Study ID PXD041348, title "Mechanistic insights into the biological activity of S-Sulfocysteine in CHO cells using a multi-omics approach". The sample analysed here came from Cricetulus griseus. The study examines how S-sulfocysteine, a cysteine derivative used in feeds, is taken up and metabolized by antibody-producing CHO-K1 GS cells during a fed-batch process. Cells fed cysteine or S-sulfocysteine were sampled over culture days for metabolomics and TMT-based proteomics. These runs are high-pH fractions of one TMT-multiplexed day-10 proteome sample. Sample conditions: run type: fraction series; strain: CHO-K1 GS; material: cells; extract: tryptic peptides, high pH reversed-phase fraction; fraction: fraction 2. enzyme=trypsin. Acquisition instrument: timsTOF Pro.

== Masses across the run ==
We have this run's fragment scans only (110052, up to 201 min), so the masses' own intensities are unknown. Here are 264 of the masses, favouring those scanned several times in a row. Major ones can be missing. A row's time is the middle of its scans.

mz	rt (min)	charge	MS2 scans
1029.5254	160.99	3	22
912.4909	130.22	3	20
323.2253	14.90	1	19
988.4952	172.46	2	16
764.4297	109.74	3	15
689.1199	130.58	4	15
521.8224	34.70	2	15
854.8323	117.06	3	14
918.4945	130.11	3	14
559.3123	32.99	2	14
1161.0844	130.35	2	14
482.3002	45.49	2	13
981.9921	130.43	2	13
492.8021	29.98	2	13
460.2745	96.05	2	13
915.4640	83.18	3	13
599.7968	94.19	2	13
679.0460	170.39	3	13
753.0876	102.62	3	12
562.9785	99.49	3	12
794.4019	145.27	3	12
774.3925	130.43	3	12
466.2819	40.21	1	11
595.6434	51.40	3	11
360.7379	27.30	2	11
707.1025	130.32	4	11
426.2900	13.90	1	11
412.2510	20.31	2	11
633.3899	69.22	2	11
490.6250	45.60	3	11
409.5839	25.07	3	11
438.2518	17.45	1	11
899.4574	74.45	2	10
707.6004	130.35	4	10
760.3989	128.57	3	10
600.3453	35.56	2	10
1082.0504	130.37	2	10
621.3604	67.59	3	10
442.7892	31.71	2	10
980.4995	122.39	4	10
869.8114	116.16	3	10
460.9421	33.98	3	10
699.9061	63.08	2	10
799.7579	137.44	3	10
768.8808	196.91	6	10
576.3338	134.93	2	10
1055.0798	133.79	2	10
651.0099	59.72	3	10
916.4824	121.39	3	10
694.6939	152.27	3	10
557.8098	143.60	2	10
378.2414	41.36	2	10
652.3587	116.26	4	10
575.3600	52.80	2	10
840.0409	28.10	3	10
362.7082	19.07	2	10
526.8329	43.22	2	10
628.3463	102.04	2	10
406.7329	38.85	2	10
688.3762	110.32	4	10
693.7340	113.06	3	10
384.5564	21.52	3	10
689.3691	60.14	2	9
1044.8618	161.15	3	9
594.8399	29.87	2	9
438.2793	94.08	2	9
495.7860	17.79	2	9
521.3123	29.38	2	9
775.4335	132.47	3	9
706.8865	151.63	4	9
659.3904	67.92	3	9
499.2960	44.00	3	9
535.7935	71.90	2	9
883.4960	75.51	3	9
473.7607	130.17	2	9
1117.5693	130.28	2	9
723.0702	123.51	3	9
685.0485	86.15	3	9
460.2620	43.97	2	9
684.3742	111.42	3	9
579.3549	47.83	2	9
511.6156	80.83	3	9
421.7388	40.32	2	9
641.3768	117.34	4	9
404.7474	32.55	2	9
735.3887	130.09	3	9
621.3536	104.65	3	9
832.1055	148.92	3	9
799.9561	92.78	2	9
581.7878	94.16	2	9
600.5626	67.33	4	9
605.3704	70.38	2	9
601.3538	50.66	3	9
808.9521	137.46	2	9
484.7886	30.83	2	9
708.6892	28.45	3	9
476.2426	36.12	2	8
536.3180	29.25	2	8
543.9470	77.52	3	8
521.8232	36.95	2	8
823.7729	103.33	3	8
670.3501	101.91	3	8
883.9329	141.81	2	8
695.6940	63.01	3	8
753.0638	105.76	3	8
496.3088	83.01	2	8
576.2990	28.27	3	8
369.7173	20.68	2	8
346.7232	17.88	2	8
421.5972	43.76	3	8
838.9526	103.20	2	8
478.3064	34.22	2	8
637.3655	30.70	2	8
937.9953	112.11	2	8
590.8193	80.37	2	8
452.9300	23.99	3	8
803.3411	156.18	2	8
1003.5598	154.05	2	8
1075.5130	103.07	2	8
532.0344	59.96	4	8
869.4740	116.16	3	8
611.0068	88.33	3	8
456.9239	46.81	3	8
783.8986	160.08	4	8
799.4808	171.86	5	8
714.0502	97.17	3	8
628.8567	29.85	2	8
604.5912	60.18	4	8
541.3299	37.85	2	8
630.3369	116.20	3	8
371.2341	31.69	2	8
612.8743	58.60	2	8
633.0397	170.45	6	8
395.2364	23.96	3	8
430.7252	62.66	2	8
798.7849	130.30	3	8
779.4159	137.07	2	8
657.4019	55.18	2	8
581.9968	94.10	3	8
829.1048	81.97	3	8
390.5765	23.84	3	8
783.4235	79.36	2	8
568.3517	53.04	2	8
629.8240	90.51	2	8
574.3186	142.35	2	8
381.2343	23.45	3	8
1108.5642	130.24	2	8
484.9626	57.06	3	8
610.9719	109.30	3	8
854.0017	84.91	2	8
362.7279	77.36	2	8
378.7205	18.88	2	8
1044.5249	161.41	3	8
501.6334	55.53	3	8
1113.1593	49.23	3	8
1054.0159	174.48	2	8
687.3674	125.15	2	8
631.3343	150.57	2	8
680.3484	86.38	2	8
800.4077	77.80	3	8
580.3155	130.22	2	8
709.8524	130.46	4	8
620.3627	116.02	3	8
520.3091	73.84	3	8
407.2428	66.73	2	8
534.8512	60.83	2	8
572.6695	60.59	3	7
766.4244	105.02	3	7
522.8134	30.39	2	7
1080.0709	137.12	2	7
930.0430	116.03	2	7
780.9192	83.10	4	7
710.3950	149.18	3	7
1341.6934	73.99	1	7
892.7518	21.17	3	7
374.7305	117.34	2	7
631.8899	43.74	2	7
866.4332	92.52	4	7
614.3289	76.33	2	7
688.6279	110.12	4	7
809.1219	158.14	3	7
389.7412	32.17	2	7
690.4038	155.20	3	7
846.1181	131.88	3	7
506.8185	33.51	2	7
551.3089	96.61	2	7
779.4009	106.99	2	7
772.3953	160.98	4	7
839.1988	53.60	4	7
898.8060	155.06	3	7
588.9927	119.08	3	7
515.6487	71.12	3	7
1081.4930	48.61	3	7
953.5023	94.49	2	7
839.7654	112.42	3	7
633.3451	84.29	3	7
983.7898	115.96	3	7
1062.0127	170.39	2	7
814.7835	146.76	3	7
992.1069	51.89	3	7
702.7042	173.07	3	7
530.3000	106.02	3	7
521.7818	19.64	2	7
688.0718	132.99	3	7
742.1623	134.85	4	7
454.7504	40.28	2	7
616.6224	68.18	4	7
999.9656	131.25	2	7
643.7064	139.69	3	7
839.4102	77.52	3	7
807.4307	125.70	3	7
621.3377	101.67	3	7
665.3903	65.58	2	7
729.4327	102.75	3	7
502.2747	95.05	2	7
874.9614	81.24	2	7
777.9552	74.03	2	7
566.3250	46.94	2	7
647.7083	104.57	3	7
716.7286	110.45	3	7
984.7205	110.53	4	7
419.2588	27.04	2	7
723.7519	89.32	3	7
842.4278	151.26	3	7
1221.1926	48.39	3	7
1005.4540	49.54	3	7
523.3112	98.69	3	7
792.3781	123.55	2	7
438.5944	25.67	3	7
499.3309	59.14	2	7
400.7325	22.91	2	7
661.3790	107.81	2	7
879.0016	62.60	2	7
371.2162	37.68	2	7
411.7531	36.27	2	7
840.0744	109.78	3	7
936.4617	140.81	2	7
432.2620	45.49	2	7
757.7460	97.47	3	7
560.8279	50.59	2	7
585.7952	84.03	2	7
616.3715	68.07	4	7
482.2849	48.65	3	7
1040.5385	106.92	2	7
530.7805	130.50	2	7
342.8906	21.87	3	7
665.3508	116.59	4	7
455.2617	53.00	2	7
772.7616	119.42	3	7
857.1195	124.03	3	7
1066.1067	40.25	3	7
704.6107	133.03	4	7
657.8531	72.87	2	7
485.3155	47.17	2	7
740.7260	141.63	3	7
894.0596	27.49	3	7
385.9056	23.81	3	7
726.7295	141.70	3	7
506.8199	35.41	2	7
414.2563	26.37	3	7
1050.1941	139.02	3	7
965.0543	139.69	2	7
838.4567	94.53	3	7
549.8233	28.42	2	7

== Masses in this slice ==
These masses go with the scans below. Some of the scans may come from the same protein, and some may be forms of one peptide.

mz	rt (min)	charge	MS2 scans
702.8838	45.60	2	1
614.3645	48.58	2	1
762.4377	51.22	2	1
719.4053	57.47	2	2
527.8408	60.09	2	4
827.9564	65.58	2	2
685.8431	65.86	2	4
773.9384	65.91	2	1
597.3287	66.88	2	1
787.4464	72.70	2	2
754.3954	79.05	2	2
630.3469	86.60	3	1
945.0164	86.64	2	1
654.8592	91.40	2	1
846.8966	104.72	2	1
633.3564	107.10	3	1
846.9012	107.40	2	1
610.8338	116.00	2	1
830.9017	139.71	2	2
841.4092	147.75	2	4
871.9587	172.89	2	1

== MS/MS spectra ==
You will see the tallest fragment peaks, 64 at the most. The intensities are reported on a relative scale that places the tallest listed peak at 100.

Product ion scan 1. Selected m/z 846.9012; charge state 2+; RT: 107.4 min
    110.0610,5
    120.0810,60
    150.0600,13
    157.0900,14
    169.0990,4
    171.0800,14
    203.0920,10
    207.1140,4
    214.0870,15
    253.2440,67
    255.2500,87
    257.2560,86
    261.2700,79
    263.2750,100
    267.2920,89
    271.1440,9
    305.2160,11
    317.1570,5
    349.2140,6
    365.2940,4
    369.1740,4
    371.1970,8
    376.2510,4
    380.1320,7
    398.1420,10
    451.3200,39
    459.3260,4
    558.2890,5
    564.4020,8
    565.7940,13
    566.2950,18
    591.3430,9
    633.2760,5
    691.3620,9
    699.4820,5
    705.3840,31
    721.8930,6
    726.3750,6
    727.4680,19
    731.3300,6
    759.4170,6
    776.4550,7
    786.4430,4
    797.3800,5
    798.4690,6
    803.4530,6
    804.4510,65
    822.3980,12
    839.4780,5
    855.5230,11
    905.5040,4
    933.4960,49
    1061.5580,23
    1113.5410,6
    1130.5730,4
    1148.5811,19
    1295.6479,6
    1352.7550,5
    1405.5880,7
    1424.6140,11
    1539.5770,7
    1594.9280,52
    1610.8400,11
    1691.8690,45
Annotation: {"150.06": "y1+ +M", "398.14": "y3+ +M(+15.99)T", "591.34": "b3+ +(+304.21)-NAT", "705.38": "b4+ +N", "804.45": "b5+ +V", "933.50": "b6+ +E", "1061.56": "b7+ +Q", "1148.58": "b8+ +S", "1295.65": "b9+ +F", "380.13": "y3-H2O+", "786.44": "b5-H2O+", "1130.57": "b8-H2O+", "776.46": "a5+", "905.50": "a6+", "120.08": "immonium F", "305.22": "whole tag"}
Ranked matches:
  (+304.21)-NATNVEQSFM(+15.99)TM | very strong, 98%
Source protein: small monomeric GTPase (Rab1a, A0A3L7IMK5)

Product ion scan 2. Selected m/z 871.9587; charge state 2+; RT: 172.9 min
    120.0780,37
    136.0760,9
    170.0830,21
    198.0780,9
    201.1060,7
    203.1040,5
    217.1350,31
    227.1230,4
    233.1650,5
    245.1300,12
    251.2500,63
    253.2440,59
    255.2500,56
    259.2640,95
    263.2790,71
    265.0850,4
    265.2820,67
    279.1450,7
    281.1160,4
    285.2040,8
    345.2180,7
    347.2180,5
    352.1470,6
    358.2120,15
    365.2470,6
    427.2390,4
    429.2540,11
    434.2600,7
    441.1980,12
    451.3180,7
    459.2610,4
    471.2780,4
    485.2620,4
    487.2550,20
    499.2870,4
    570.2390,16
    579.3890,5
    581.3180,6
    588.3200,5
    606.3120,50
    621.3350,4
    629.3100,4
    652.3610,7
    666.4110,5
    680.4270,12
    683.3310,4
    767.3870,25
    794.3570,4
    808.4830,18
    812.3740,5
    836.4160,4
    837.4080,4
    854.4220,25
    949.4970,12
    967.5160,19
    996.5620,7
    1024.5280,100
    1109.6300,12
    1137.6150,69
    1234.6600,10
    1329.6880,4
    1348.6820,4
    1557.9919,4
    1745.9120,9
Annotation: {"606.31": "y5+", "434.26": "b1+ +(+304.21)-E", "581.32": "b2+ +F", "652.36": "b3+ +A", "767.39": "b4+ +D", "854.42": "b5+ +S", "967.52": "b6+ +L", "1024.53": "b7+ +G", "1137.62": "b8+ +I", "1234.66": "b9+ +P", "836.42": "b5-H2O+", "949.50": "b6-H2O+", "358.21": "int. IPF", "487.26": "int. PFLE", "120.08": "immonium F"}
Ranked matches:
  (+304.21)-EFADSLGIPFLET | very strong, 99%
Source protein: small monomeric GTPase (Rab1a, A0A3L7IMK5)

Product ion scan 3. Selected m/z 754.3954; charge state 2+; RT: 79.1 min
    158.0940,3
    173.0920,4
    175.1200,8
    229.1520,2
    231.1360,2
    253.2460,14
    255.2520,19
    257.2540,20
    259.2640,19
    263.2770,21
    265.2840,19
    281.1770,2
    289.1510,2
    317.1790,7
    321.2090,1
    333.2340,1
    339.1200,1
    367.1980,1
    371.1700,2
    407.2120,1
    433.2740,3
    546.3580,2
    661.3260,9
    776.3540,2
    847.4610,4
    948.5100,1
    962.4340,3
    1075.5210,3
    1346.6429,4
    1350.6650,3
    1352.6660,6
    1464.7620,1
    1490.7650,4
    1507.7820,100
Annotation: {"175.12": "y1+ +R", "661.33": "y6+", "776.35": "y7+ +D", "962.43": "y8+ +W", "1075.52": "y9+ +I", "433.27": "b1+ +(+304.21)-Q", "546.36": "b2+ +I", "847.46": "b4+ +WD", "948.51": "b5+ +T", "158.09": "y1-NH3+", "1507.78": "parent+"}
Ranked matches:
  (+304.21)-QIWDTAGQER | moderate, 80%
  (+304.21)-QLWDTAGQER | very weak, 10%
These differ only by I and L, which have the same mass.
Source protein: small monomeric GTPase (Rab1a, A0A3L7IMK5)

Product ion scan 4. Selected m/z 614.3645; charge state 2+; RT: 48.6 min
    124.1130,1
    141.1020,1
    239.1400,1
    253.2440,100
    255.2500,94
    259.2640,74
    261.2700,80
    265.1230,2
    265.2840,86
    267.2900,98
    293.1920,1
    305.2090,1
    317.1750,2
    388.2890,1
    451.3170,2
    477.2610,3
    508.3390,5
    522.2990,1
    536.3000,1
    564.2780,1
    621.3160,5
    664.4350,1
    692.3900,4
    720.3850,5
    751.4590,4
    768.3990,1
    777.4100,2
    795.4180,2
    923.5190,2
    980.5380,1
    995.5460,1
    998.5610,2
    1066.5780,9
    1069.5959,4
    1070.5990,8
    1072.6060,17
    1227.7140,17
Annotation: {"451.32": "y1+ +K(+304.21)", "508.34": "y2+ +G", "664.44": "y4+ +GV", "751.46": "y5+ +S", "477.26": "b2+ +(+304.21)-GD", "621.32": "b4+ +SG", "720.39": "b5+ +V", "777.41": "b6+ +G", "536.30": "a3+", "692.39": "a5+", "1227.71": "parent+"}
Ranked matches:
  (+304.21)-GDSGVGK(+304.21) | strong, 85%
  other | very weak, 15%
Source protein: small monomeric GTPase (Rab1a, A0A3L7IMK5)

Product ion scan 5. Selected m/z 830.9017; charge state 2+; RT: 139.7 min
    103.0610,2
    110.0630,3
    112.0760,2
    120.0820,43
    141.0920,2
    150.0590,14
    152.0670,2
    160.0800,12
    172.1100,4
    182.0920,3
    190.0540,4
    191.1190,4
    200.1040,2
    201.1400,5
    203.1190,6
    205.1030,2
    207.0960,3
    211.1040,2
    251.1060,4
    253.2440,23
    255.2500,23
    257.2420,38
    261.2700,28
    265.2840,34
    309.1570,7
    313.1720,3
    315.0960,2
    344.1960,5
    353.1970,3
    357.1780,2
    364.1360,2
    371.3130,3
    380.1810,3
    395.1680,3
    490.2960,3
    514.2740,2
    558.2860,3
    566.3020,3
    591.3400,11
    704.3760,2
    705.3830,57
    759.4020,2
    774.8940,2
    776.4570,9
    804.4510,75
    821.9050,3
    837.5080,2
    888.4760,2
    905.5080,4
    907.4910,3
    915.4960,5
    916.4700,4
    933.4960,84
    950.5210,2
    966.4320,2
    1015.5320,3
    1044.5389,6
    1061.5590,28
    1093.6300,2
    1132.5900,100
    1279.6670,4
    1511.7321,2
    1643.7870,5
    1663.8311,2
Annotation: {"150.06": "y1+ +M", "251.11": "y2+ +T", "490.30": "b2+ +(+304.21)-NA", "591.34": "b3+ +T", "705.38": "b4+ +N", "804.45": "b5+ +V", "933.50": "b6+ +E", "1061.56": "b7+ +Q", "1132.59": "b8+ +A", "1279.67": "b9+ +F", "1511.73": "b11+ +MT", "364.14": "y3-H2O+", "915.50": "b6-H2O+", "916.47": "b6-NH3+", "1044.54": "b7-NH3+", "776.46": "a5+", "821.91": "parent-H2O++", "172.11": "int. QA-CO", "200.10": "int. QA", "357.18": "int. VEQ", "120.08": "immonium F"}
Ranked matches:
  (+304.21)-NATNVEQAFMTM | very strong, 99%
Source protein: a variant or close relative of small monomeric GTPase (Rab1a, A0A3L7IMK5)

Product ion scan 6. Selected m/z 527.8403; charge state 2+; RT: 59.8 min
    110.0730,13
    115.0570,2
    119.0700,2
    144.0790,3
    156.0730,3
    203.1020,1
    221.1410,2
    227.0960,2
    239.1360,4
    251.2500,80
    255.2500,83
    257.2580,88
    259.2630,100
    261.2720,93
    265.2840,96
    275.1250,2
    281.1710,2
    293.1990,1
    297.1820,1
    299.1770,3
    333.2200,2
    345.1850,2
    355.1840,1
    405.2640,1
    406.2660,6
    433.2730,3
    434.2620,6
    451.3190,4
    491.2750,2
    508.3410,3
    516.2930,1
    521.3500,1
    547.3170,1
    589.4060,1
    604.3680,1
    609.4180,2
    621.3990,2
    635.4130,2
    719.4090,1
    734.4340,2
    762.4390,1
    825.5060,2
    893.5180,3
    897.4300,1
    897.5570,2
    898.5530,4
Annotation: no assignments
Ranked matches: none found

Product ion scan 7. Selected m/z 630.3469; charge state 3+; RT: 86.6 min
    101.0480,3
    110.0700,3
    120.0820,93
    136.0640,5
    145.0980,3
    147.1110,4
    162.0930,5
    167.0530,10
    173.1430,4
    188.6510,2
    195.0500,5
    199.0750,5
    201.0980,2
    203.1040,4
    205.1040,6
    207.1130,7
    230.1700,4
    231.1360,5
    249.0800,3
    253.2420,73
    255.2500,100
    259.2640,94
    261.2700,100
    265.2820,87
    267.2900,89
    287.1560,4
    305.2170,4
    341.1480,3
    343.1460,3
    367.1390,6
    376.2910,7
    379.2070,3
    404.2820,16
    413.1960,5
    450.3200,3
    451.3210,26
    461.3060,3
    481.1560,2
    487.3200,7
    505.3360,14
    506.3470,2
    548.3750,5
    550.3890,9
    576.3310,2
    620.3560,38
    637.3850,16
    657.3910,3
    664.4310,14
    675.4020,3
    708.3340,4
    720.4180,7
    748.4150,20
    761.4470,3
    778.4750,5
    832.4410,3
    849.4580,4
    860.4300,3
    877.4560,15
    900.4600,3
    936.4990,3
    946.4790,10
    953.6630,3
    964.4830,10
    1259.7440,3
Annotation: {"451.32": "y1+ +K(+304.21)", "550.39": "y2+ +V", "664.43": "y3+ +N", "778.48": "y4+ +N", "404.28": "b1+ +(+304.21)-V", "505.34": "b2+ +T", "620.36": "b3+ +D", "748.42": "b4+ +Q", "877.46": "b5+ +E", "964.48": "b6+ +S", "761.45": "y4-NH3+", "487.32": "b2-H2O+", "860.43": "b5-NH3+", "946.48": "b6-H2O+", "376.29": "a1+", "720.42": "a4+", "849.46": "a5+", "936.50": "a6+", "120.08": "immonium F"}
Ranked matches:
  (+304.21)-VTDQESFNNVK(+304.21) | very strong, 99%
Source protein: small monomeric GTPase (Rab1a, A0A3L7IMK5)

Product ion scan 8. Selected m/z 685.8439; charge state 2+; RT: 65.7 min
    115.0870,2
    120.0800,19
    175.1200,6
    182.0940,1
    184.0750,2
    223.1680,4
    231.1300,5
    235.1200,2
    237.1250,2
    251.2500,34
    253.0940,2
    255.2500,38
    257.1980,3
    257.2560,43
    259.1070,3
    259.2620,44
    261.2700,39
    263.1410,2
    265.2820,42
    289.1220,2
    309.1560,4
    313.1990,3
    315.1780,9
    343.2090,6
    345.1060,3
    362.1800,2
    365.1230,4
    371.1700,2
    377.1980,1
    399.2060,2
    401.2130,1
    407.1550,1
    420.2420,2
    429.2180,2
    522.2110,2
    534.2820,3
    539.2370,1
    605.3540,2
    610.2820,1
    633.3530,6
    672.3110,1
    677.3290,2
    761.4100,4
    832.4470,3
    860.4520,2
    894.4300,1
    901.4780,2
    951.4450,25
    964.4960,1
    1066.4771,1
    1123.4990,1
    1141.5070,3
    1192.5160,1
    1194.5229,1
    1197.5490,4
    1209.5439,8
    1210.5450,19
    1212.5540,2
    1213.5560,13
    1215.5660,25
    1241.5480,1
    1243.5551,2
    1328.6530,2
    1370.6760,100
Annotation: {"175.12": "y1+ +R", "539.24": "y4+ +C(+57.02)FG", "610.28": "y5+ +A", "894.43": "y8+ +GVQ", "951.45": "y9+ +G", "420.24": "b1+ +(+304.21)-D", "534.28": "b3+ +GG", "633.35": "b4+ +V", "761.41": "b5+ +Q", "832.45": "b6+ +A", "362.18": "y3-NH3+", "522.21": "y4-NH3+", "605.35": "a4+", "677.33": "parent-NH3++", "1370.68": "parent+", "120.08": "immonium F"}
Ranked matches:
  (+304.21)-DGGVQAC(+57.02)FGR | strong, 90%
Source protein: Guanine nucleotide-binding protein G(i) subunit alpha-3 (GNAI3, Q60397)

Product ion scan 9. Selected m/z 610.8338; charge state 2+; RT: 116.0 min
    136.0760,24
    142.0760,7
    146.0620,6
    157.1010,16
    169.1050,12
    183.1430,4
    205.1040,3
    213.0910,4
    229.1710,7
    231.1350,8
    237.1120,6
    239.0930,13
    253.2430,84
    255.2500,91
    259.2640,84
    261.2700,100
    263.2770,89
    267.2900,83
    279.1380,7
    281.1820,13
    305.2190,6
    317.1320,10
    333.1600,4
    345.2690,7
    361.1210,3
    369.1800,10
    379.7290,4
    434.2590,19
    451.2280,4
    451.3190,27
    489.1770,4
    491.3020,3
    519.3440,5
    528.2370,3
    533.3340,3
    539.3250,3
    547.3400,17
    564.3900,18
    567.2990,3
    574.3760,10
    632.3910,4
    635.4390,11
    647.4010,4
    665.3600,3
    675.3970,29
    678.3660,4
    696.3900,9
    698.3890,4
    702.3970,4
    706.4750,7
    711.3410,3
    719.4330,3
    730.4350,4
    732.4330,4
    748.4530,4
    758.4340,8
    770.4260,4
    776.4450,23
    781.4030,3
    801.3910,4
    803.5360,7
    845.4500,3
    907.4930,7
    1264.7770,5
Annotation: no assignments
Ranked matches: no confident match

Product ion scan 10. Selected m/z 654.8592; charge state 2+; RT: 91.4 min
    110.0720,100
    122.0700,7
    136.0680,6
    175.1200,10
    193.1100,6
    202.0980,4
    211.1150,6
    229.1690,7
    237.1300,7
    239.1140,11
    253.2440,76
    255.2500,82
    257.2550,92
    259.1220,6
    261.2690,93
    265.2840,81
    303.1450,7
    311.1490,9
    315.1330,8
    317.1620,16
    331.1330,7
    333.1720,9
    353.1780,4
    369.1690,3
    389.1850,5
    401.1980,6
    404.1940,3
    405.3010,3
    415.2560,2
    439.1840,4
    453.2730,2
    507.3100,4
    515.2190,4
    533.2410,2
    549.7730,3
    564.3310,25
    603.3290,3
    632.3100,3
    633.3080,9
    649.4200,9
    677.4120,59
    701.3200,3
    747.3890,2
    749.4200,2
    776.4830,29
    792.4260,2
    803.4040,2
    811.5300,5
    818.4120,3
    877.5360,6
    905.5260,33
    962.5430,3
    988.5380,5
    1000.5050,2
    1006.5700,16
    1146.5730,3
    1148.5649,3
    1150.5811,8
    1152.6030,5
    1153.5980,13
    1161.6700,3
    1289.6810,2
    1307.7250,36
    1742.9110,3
Annotation: {"303.15": "y2+ +HF", "404.19": "y3+ +T", "533.24": "y4+ +E", "632.31": "y5+ +V", "507.31": "b2+ +(+304.21)-TT", "564.33": "b3+ +G", "677.41": "b4+ +I", "776.48": "b5+ +V", "905.53": "b6+ +E", "1006.57": "b7+ +T", "515.22": "y4-H2O+", "649.42": "a4+", "877.54": "a6+", "110.07": "immonium H"}
Ranked matches:
  (+304.21)-TTGIVETHF | very strong, 99%
Source protein: Guanine nucleotide-binding protein G(i) subunit alpha-3 (GNAI3, Q60397)

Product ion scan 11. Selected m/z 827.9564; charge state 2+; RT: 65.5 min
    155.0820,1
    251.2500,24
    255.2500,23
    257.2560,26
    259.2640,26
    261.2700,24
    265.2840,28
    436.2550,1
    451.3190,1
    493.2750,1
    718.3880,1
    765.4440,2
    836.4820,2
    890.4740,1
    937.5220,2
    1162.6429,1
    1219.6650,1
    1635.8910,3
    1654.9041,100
Annotation: {"451.32": "y1+ +K(+304.21)", "765.44": "y5+", "836.48": "y6+ +A", "937.52": "y7+ +T", "1162.64": "y10+ +PGA", "1219.67": "y11+ +G", "436.26": "b1+ +(+304.21)-M", "493.28": "b2+ +G", "718.39": "b5+ +PGA", "890.47": "b7+ +TA", "1654.90": "parent+"}
Ranked matches:
  (+304.21)-MGPGATAGGAEK(+304.21) | strong, 90%
Source protein: small monomeric GTPase (Rab1a, A0A3L7IMK5)

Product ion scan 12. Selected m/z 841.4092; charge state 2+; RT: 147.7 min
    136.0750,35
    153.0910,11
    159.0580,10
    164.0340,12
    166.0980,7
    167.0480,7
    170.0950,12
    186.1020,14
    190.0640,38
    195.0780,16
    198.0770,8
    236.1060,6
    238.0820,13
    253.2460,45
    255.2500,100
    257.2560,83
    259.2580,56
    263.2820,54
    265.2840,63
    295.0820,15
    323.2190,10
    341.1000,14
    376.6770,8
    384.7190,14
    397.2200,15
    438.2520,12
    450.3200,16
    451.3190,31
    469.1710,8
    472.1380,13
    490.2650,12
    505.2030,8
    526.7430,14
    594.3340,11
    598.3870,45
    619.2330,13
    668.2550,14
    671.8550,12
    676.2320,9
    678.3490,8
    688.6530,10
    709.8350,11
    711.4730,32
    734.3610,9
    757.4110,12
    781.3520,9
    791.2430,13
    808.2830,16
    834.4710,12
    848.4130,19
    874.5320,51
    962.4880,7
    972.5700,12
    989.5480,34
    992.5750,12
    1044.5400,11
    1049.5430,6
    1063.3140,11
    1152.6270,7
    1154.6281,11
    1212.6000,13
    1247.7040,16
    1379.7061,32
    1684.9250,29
Annotation: {"451.32": "y1+ +K(+304.21)", "598.39": "y2+ +F", "711.47": "y3+ +L", "874.53": "y4+ +Y", "989.55": "y5+ +D", "1152.63": "y6+ +Y", "808.28": "b6+", "676.23": "b5-NH3+", "791.24": "b6-NH3+", "668.26": "int. PEYDY", "136.08": "immonium Y"}
Ranked matches:
  (+42.01)-M(+15.99)NPEYDYLFK(+304.21) | very strong, 98%
Source protein: small monomeric GTPase (Rab1a, A0A3L7IMK5)

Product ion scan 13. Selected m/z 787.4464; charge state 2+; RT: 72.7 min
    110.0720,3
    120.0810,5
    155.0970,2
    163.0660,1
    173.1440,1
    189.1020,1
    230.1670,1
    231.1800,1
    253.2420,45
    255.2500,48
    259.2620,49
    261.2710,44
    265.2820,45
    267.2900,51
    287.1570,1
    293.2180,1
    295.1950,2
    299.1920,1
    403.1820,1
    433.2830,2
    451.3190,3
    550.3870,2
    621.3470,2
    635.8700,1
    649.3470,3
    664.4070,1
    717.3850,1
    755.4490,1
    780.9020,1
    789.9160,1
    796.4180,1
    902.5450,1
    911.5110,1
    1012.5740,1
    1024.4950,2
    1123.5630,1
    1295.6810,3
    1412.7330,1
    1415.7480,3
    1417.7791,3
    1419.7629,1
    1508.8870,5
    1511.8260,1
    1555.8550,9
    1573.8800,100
Against scan 7, this peptide measures about 315.14 Da lighter. The peaks in common include that scan's y1+ and y2+. Shifted by that mass: scan 7's b6+ to 649.35 (b3+ here).
Annotation: {"451.32": "y1+ +K(+304.21)", "550.39": "y2+ +V", "1012.57": "y6+", "649.35": "b3+ +(+304.21)-QES", "796.42": "b4+ +F", "1024.50": "b6+ +NN", "1123.56": "b7+ +V", "621.35": "a3+", "1573.88": "parent+", "120.08": "immonium F"}
Ranked matches:
  (+304.21)-QESFNNVK(+304.21) | moderate, 75%
  other | very weak, 25%
Source protein: small monomeric GTPase (Rab1a, A0A3L7IMK5), if the peptide is right

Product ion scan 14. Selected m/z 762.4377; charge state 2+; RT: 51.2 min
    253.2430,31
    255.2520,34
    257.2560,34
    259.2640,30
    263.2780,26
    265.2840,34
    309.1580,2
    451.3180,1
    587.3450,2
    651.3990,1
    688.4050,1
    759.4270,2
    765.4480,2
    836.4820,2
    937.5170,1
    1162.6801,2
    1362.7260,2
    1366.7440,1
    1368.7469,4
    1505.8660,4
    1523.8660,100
Against scan 11, the neutral mass is about 131.04 Da lighter. Recurring here: scan 11's y1+, y5+, y6+ and y7+. Shifted by that mass: scan 11's b5+ to 587.35 (b4+ here), b7+ to 759.43 (b6+ here).
Annotation: {"451.32": "y1+ +K(+304.21)", "651.40": "y3+ +AE", "765.45": "y5+ +GG", "836.48": "y6+ +A", "937.52": "y7+ +T", "587.35": "b4+", "688.41": "b5+ +T", "759.43": "b6+ +A", "1523.87": "parent+"}
Ranked matches:
  (+304.21)-GPGATAGGAEK(+304.21) | strong, 90%
Source protein: small monomeric GTPase (Rab1a, A0A3L7IMK5)

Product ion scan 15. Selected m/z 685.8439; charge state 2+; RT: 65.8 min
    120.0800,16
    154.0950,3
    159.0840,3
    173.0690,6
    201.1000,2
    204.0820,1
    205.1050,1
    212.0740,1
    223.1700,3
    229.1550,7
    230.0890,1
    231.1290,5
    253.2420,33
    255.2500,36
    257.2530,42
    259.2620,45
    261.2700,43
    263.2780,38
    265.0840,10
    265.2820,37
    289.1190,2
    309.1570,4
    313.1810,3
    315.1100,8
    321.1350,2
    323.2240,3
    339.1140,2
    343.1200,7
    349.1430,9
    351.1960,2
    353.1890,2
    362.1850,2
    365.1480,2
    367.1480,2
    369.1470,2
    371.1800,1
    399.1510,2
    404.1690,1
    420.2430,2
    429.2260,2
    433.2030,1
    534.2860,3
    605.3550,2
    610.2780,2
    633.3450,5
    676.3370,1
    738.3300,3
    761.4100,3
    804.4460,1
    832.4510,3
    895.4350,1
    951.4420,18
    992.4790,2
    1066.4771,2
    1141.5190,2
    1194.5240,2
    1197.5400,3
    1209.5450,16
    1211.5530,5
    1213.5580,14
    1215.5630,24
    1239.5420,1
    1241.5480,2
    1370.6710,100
Same precursor as scan 8 and at about the same time. Shared peaks include that scan's b1+, b3+, b4+, b5+, b6+, y5+ and y9+.
Annotation: {"610.28": "y5+", "738.33": "y6+ +Q", "951.44": "y9+ +GGV", "420.24": "b1+ +(+304.21)-D", "534.29": "b3+ +GG", "633.35": "b4+ +V", "761.41": "b5+ +Q", "832.45": "b6+ +A", "992.48": "b7+ +C(+57.02)", "362.19": "y3-NH3+", "605.36": "a4+", "120.08": "immonium F"}
Ranked matches:
  (+304.21)-DGGVQAC(+57.02)FGR | strong, 90%
Source protein: Guanine nucleotide-binding protein G(i) subunit alpha-3 (GNAI3, Q60397)

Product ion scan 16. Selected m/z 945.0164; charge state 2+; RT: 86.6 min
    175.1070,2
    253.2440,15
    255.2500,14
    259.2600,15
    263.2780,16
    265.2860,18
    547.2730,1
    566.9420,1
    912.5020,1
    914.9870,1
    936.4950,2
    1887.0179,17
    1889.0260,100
Annotation: {"936.50": "parent-NH3++", "1889.03": "parent+"}
Ranked matches:
  (+304.21)-VTDQESFNNVK(+304.21) | weak, 60%
  other | weak, 40%
Source protein: small monomeric GTPase (Rab1a, A0A3L7IMK5), if the peptide is right

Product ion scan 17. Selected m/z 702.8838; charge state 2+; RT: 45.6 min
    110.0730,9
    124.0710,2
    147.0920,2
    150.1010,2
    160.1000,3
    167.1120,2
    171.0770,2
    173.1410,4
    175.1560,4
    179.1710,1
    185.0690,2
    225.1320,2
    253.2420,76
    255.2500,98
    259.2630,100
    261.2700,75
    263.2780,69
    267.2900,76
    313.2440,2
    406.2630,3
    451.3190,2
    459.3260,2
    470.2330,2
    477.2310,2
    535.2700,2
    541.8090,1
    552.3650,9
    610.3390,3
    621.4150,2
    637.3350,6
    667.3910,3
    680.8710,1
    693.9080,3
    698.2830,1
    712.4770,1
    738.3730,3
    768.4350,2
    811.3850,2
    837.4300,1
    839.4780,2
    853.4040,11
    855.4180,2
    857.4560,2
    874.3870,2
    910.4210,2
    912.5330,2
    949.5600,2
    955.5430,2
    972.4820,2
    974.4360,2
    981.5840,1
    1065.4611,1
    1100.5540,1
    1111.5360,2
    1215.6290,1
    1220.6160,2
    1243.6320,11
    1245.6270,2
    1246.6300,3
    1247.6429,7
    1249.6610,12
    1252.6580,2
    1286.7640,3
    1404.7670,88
Annotation: {"451.32": "y1+ +K(+304.21)", "552.37": "y2+ +T", "667.39": "y3+ +D", "768.44": "y4+ +T", "839.48": "y5+ +A", "406.26": "b1+ +(+304.21)-T", "637.34": "b3+ +C(+57.02)A", "738.37": "b4+ +T", "853.40": "b5+ +D", "1404.77": "parent+"}
Ranked matches:
  (+304.21)-TC(+57.02)ATDTK(+304.21) | strong, 85%
  other | very weak, 15%
Source protein: Guanine nucleotide-binding protein G(i) subunit alpha-3 (GNAI3, Q60397)

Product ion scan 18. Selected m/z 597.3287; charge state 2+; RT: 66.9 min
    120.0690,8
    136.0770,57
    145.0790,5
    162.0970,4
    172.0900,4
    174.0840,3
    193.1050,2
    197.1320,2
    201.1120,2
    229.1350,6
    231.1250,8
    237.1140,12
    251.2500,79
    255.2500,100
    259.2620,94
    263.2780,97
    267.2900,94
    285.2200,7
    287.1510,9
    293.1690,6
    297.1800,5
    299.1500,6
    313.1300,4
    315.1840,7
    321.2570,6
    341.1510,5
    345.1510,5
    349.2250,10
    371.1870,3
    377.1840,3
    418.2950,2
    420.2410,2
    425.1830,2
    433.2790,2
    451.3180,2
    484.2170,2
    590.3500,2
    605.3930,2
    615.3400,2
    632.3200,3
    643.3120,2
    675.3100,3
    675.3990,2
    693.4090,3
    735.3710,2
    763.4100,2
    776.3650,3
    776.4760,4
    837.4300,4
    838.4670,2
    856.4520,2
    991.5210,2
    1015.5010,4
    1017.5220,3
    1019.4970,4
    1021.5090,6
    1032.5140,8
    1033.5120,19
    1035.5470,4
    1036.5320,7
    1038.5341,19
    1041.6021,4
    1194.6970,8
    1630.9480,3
Annotation: {"675.31": "y5+", "776.37": "y6+ +T", "418.30": "b1+ +(+304.21)-I", "693.41": "b4+ +TSS", "484.22": "y3-NH3+", "675.40": "b4-H2O+", "838.47": "b5-H2O+", "136.08": "immonium Y"}
Ranked matches:
  (+304.21)-ITSSYYR | weak, 45%
  other | weak, 55%
Source protein: small monomeric GTPase (Rab1a, A0A3L7IMK5), if the peptide is right

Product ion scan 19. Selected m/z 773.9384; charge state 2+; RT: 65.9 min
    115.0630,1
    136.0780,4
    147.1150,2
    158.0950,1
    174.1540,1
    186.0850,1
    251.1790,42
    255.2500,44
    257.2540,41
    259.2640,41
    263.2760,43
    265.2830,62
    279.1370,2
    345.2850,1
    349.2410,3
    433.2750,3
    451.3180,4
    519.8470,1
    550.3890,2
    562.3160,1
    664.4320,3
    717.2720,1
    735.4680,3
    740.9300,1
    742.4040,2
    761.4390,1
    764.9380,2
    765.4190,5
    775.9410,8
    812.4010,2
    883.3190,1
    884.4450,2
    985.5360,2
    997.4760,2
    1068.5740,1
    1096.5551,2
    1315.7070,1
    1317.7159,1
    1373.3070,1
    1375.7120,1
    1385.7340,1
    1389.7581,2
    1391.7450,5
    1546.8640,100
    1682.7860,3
Annotation: {"451.32": "y1+ +K(+304.21)", "550.39": "y2+ +V", "664.43": "y3+ +N", "735.47": "y4+ +A", "433.28": "b1+ +(+304.21)-Q", "562.32": "b2+ +E", "812.40": "b4+ +SY", "997.48": "b6+ +AN", "1096.56": "b7+ +V", "764.94": "parent-H2O++", "765.42": "parent-NH3++", "1546.86": "parent+", "136.08": "immonium Y"}
Ranked matches:
  (+304.21)-QESYANVK(+304.21) | moderate, 80%
  other | very weak, 20%
Source protein: a variant or close relative of small monomeric GTPase (Rab1a, A0A3L7IMK5), if the peptide is right

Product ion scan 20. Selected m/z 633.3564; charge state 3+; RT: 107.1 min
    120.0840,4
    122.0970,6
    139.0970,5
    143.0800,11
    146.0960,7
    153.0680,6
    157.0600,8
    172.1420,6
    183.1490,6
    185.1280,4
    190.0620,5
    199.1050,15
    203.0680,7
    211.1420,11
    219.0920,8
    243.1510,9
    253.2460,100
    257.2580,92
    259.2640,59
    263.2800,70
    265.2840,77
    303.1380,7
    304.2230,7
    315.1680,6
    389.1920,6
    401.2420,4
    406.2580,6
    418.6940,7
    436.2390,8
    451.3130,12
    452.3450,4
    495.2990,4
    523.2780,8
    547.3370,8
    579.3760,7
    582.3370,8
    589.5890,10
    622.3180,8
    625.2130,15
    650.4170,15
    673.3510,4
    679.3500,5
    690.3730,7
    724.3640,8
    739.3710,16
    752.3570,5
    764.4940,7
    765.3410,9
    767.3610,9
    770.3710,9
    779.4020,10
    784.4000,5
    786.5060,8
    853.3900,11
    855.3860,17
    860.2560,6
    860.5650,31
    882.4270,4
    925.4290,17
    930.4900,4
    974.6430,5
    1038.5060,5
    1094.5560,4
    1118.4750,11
Annotation: {"451.31": "y1+ +K(+304.21)", "579.38": "y2+ +Q", "650.42": "y3+ +A", "860.57": "y5+ +PL", "523.28": "b2+ +(+304.21)-MS", "767.36": "b4+ +DE", "925.43": "b6+ +SA", "1038.51": "b7+ +L", "495.30": "a2+"}
Ranked matches:
  (+304.21)-MSDESALPLAQK(+304.21) | strong, 90%
Source protein: Apoptotic chromatin condensation inducer in the nucleus (Acin1, A0A9J7F2V6)

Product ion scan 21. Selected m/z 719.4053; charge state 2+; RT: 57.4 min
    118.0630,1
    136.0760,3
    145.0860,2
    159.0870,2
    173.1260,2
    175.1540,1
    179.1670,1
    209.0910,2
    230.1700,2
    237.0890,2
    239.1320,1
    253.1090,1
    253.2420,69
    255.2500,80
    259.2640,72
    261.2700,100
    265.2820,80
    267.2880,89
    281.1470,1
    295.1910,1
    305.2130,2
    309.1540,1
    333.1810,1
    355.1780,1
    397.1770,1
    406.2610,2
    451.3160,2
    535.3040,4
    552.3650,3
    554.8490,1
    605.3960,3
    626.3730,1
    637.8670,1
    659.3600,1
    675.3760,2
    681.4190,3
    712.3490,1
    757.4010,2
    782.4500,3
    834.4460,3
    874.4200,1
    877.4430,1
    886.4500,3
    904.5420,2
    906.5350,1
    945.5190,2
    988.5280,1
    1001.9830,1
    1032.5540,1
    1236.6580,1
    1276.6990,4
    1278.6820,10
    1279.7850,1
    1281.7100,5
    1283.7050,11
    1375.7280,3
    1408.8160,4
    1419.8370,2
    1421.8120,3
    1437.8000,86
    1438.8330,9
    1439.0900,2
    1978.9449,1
Annotation: {"451.32": "y1+ +K(+304.21)", "552.37": "y2+ +T", "681.42": "y3+ +E", "782.45": "y4+ +T", "945.52": "y5+ +Y", "1032.55": "y6+ +S", "406.26": "b1+ +(+304.21)-T", "757.40": "b4+ +SYT", "886.45": "b5+ +E", "1437.80": "parent+", "136.08": "immonium Y", "305.21": "whole tag"}
Ranked matches:
  (+304.21)-TSYTETK(+304.21) | strong, 90%
Source protein: Apoptotic chromatin condensation inducer in the nucleus (Acin1, A0A9J7F2V6)

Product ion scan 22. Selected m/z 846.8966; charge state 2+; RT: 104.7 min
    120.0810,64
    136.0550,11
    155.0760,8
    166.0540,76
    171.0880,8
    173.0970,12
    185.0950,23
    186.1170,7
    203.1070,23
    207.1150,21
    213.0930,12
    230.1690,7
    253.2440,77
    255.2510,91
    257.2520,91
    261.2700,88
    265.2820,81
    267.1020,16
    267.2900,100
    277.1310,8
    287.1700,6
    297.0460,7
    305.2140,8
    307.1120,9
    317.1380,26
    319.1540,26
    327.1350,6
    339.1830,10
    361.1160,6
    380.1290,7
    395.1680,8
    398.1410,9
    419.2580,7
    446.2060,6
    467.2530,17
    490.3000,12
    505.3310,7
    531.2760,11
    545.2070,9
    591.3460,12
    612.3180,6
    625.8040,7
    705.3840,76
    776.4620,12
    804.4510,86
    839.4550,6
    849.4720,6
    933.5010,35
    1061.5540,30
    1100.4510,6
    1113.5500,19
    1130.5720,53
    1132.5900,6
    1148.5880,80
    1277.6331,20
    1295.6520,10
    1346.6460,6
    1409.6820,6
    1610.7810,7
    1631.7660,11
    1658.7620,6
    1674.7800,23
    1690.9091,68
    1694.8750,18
Same precursor as scan 1, but 3 min earlier. A modification may sit on another residue here, which would move the fragments between the two sites. Recurring here: that scan's b3+, b4+, b5+, b6+, b7+, b8+, b9+ and y3+.
Annotation: {"166.05": "y1+ +M(+15.99)", "267.10": "y2+ +T", "398.14": "y3+ +M", "545.21": "y4+ +F", "419.26": "b1+ +(+304.21)-N", "490.30": "b2+ +A", "591.35": "b3+ +T", "705.38": "b4+ +N", "804.45": "b5+ +V", "933.50": "b6+ +E", "1061.55": "b7+ +Q", "1148.59": "b8+ +S", "1295.65": "b9+ +F", "380.13": "y3-H2O+", "1130.57": "b8-H2O+", "1277.63": "b9-H2O+", "1409.68": "b10-NH3+", "776.46": "a5+", "120.08": "immonium F", "305.21": "whole tag"}
Ranked matches:
  (+304.21)-NATNVEQSFMTM(+15.99) | very strong, 99%
Source protein: small monomeric GTPase (Rab1a, A0A3L7IMK5)

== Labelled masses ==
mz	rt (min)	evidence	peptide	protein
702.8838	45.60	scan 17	(+304.21)-TC(+57.02)ATDTK(+304.21)	GNAI3
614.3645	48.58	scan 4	(+304.21)-GDSGVGK(+304.21)	Rab1a
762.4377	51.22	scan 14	(+304.21)-GPGATAGGAEK(+304.21)	Rab1a
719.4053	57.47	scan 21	(+304.21)-TSYTETK(+304.21)	Acin1
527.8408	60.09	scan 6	unknown	-
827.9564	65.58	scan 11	(+304.21)-MGPGATAGGAEK(+304.21)	Rab1a
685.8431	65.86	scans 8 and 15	(+304.21)-DGGVQAC(+57.02)FGR	GNAI3
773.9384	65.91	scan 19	(+304.21)-QESYANVK(+304.21) (uncertain)	a variant or close relative of Rab1a, if the peptide is right
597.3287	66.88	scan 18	(+304.21)-ITSSYYR (only a guess)	Rab1a, if the peptide is right
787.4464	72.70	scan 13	(+304.21)-QESFNNVK(+304.21) (uncertain)	Rab1a, if the peptide is right
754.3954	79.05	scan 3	(+304.21)-QIWDTAGQER (I or L uncertain)	Rab1a
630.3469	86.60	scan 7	(+304.21)-VTDQESFNNVK(+304.21)	Rab1a
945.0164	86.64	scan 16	(+304.21)-VTDQESFNNVK(+304.21) (uncertain)	Rab1a, if the peptide is right
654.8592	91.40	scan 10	(+304.21)-TTGIVETHF	GNAI3
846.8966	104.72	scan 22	(+304.21)-NATNVEQSFMTM(+15.99)	Rab1a
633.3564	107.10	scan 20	(+304.21)-MSDESALPLAQK(+304.21)	Acin1
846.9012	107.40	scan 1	(+304.21)-NATNVEQSFM(+15.99)TM	Rab1a
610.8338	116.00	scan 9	unknown	-
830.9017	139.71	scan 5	(+304.21)-NATNVEQAFMTM	a variant or close relative of Rab1a
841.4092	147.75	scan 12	(+42.01)-M(+15.99)NPEYDYLFK(+304.21)	Rab1a
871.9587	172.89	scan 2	(+304.21)-EFADSLGIPFLET	Rab1a

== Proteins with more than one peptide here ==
- Scans 1, 2, 3, 4, 5, 7, 11, 12, 14 and 22: 9 peptides of small monomeric GTPase (Rab1a, A0A3L7IMK5) or of its close relatives. Scans 13, 16, 18 and 19 may belong here too.
- Scans 8, 10, 15 and 17: 3 peptides of Guanine nucleotide-binding protein G(i) subunit alpha-3 (GNAI3, Q60397). These scans cover residues 133-142, 181-189 and 324-330 of its 354 residues.
- Scans 20 and 21: 2 peptides of Apoptotic chromatin condensation inducer in the nucleus (Acin1, A0A9J7F2V6). These scans cover residues 497-508 and 668-674 of its 1340 residues.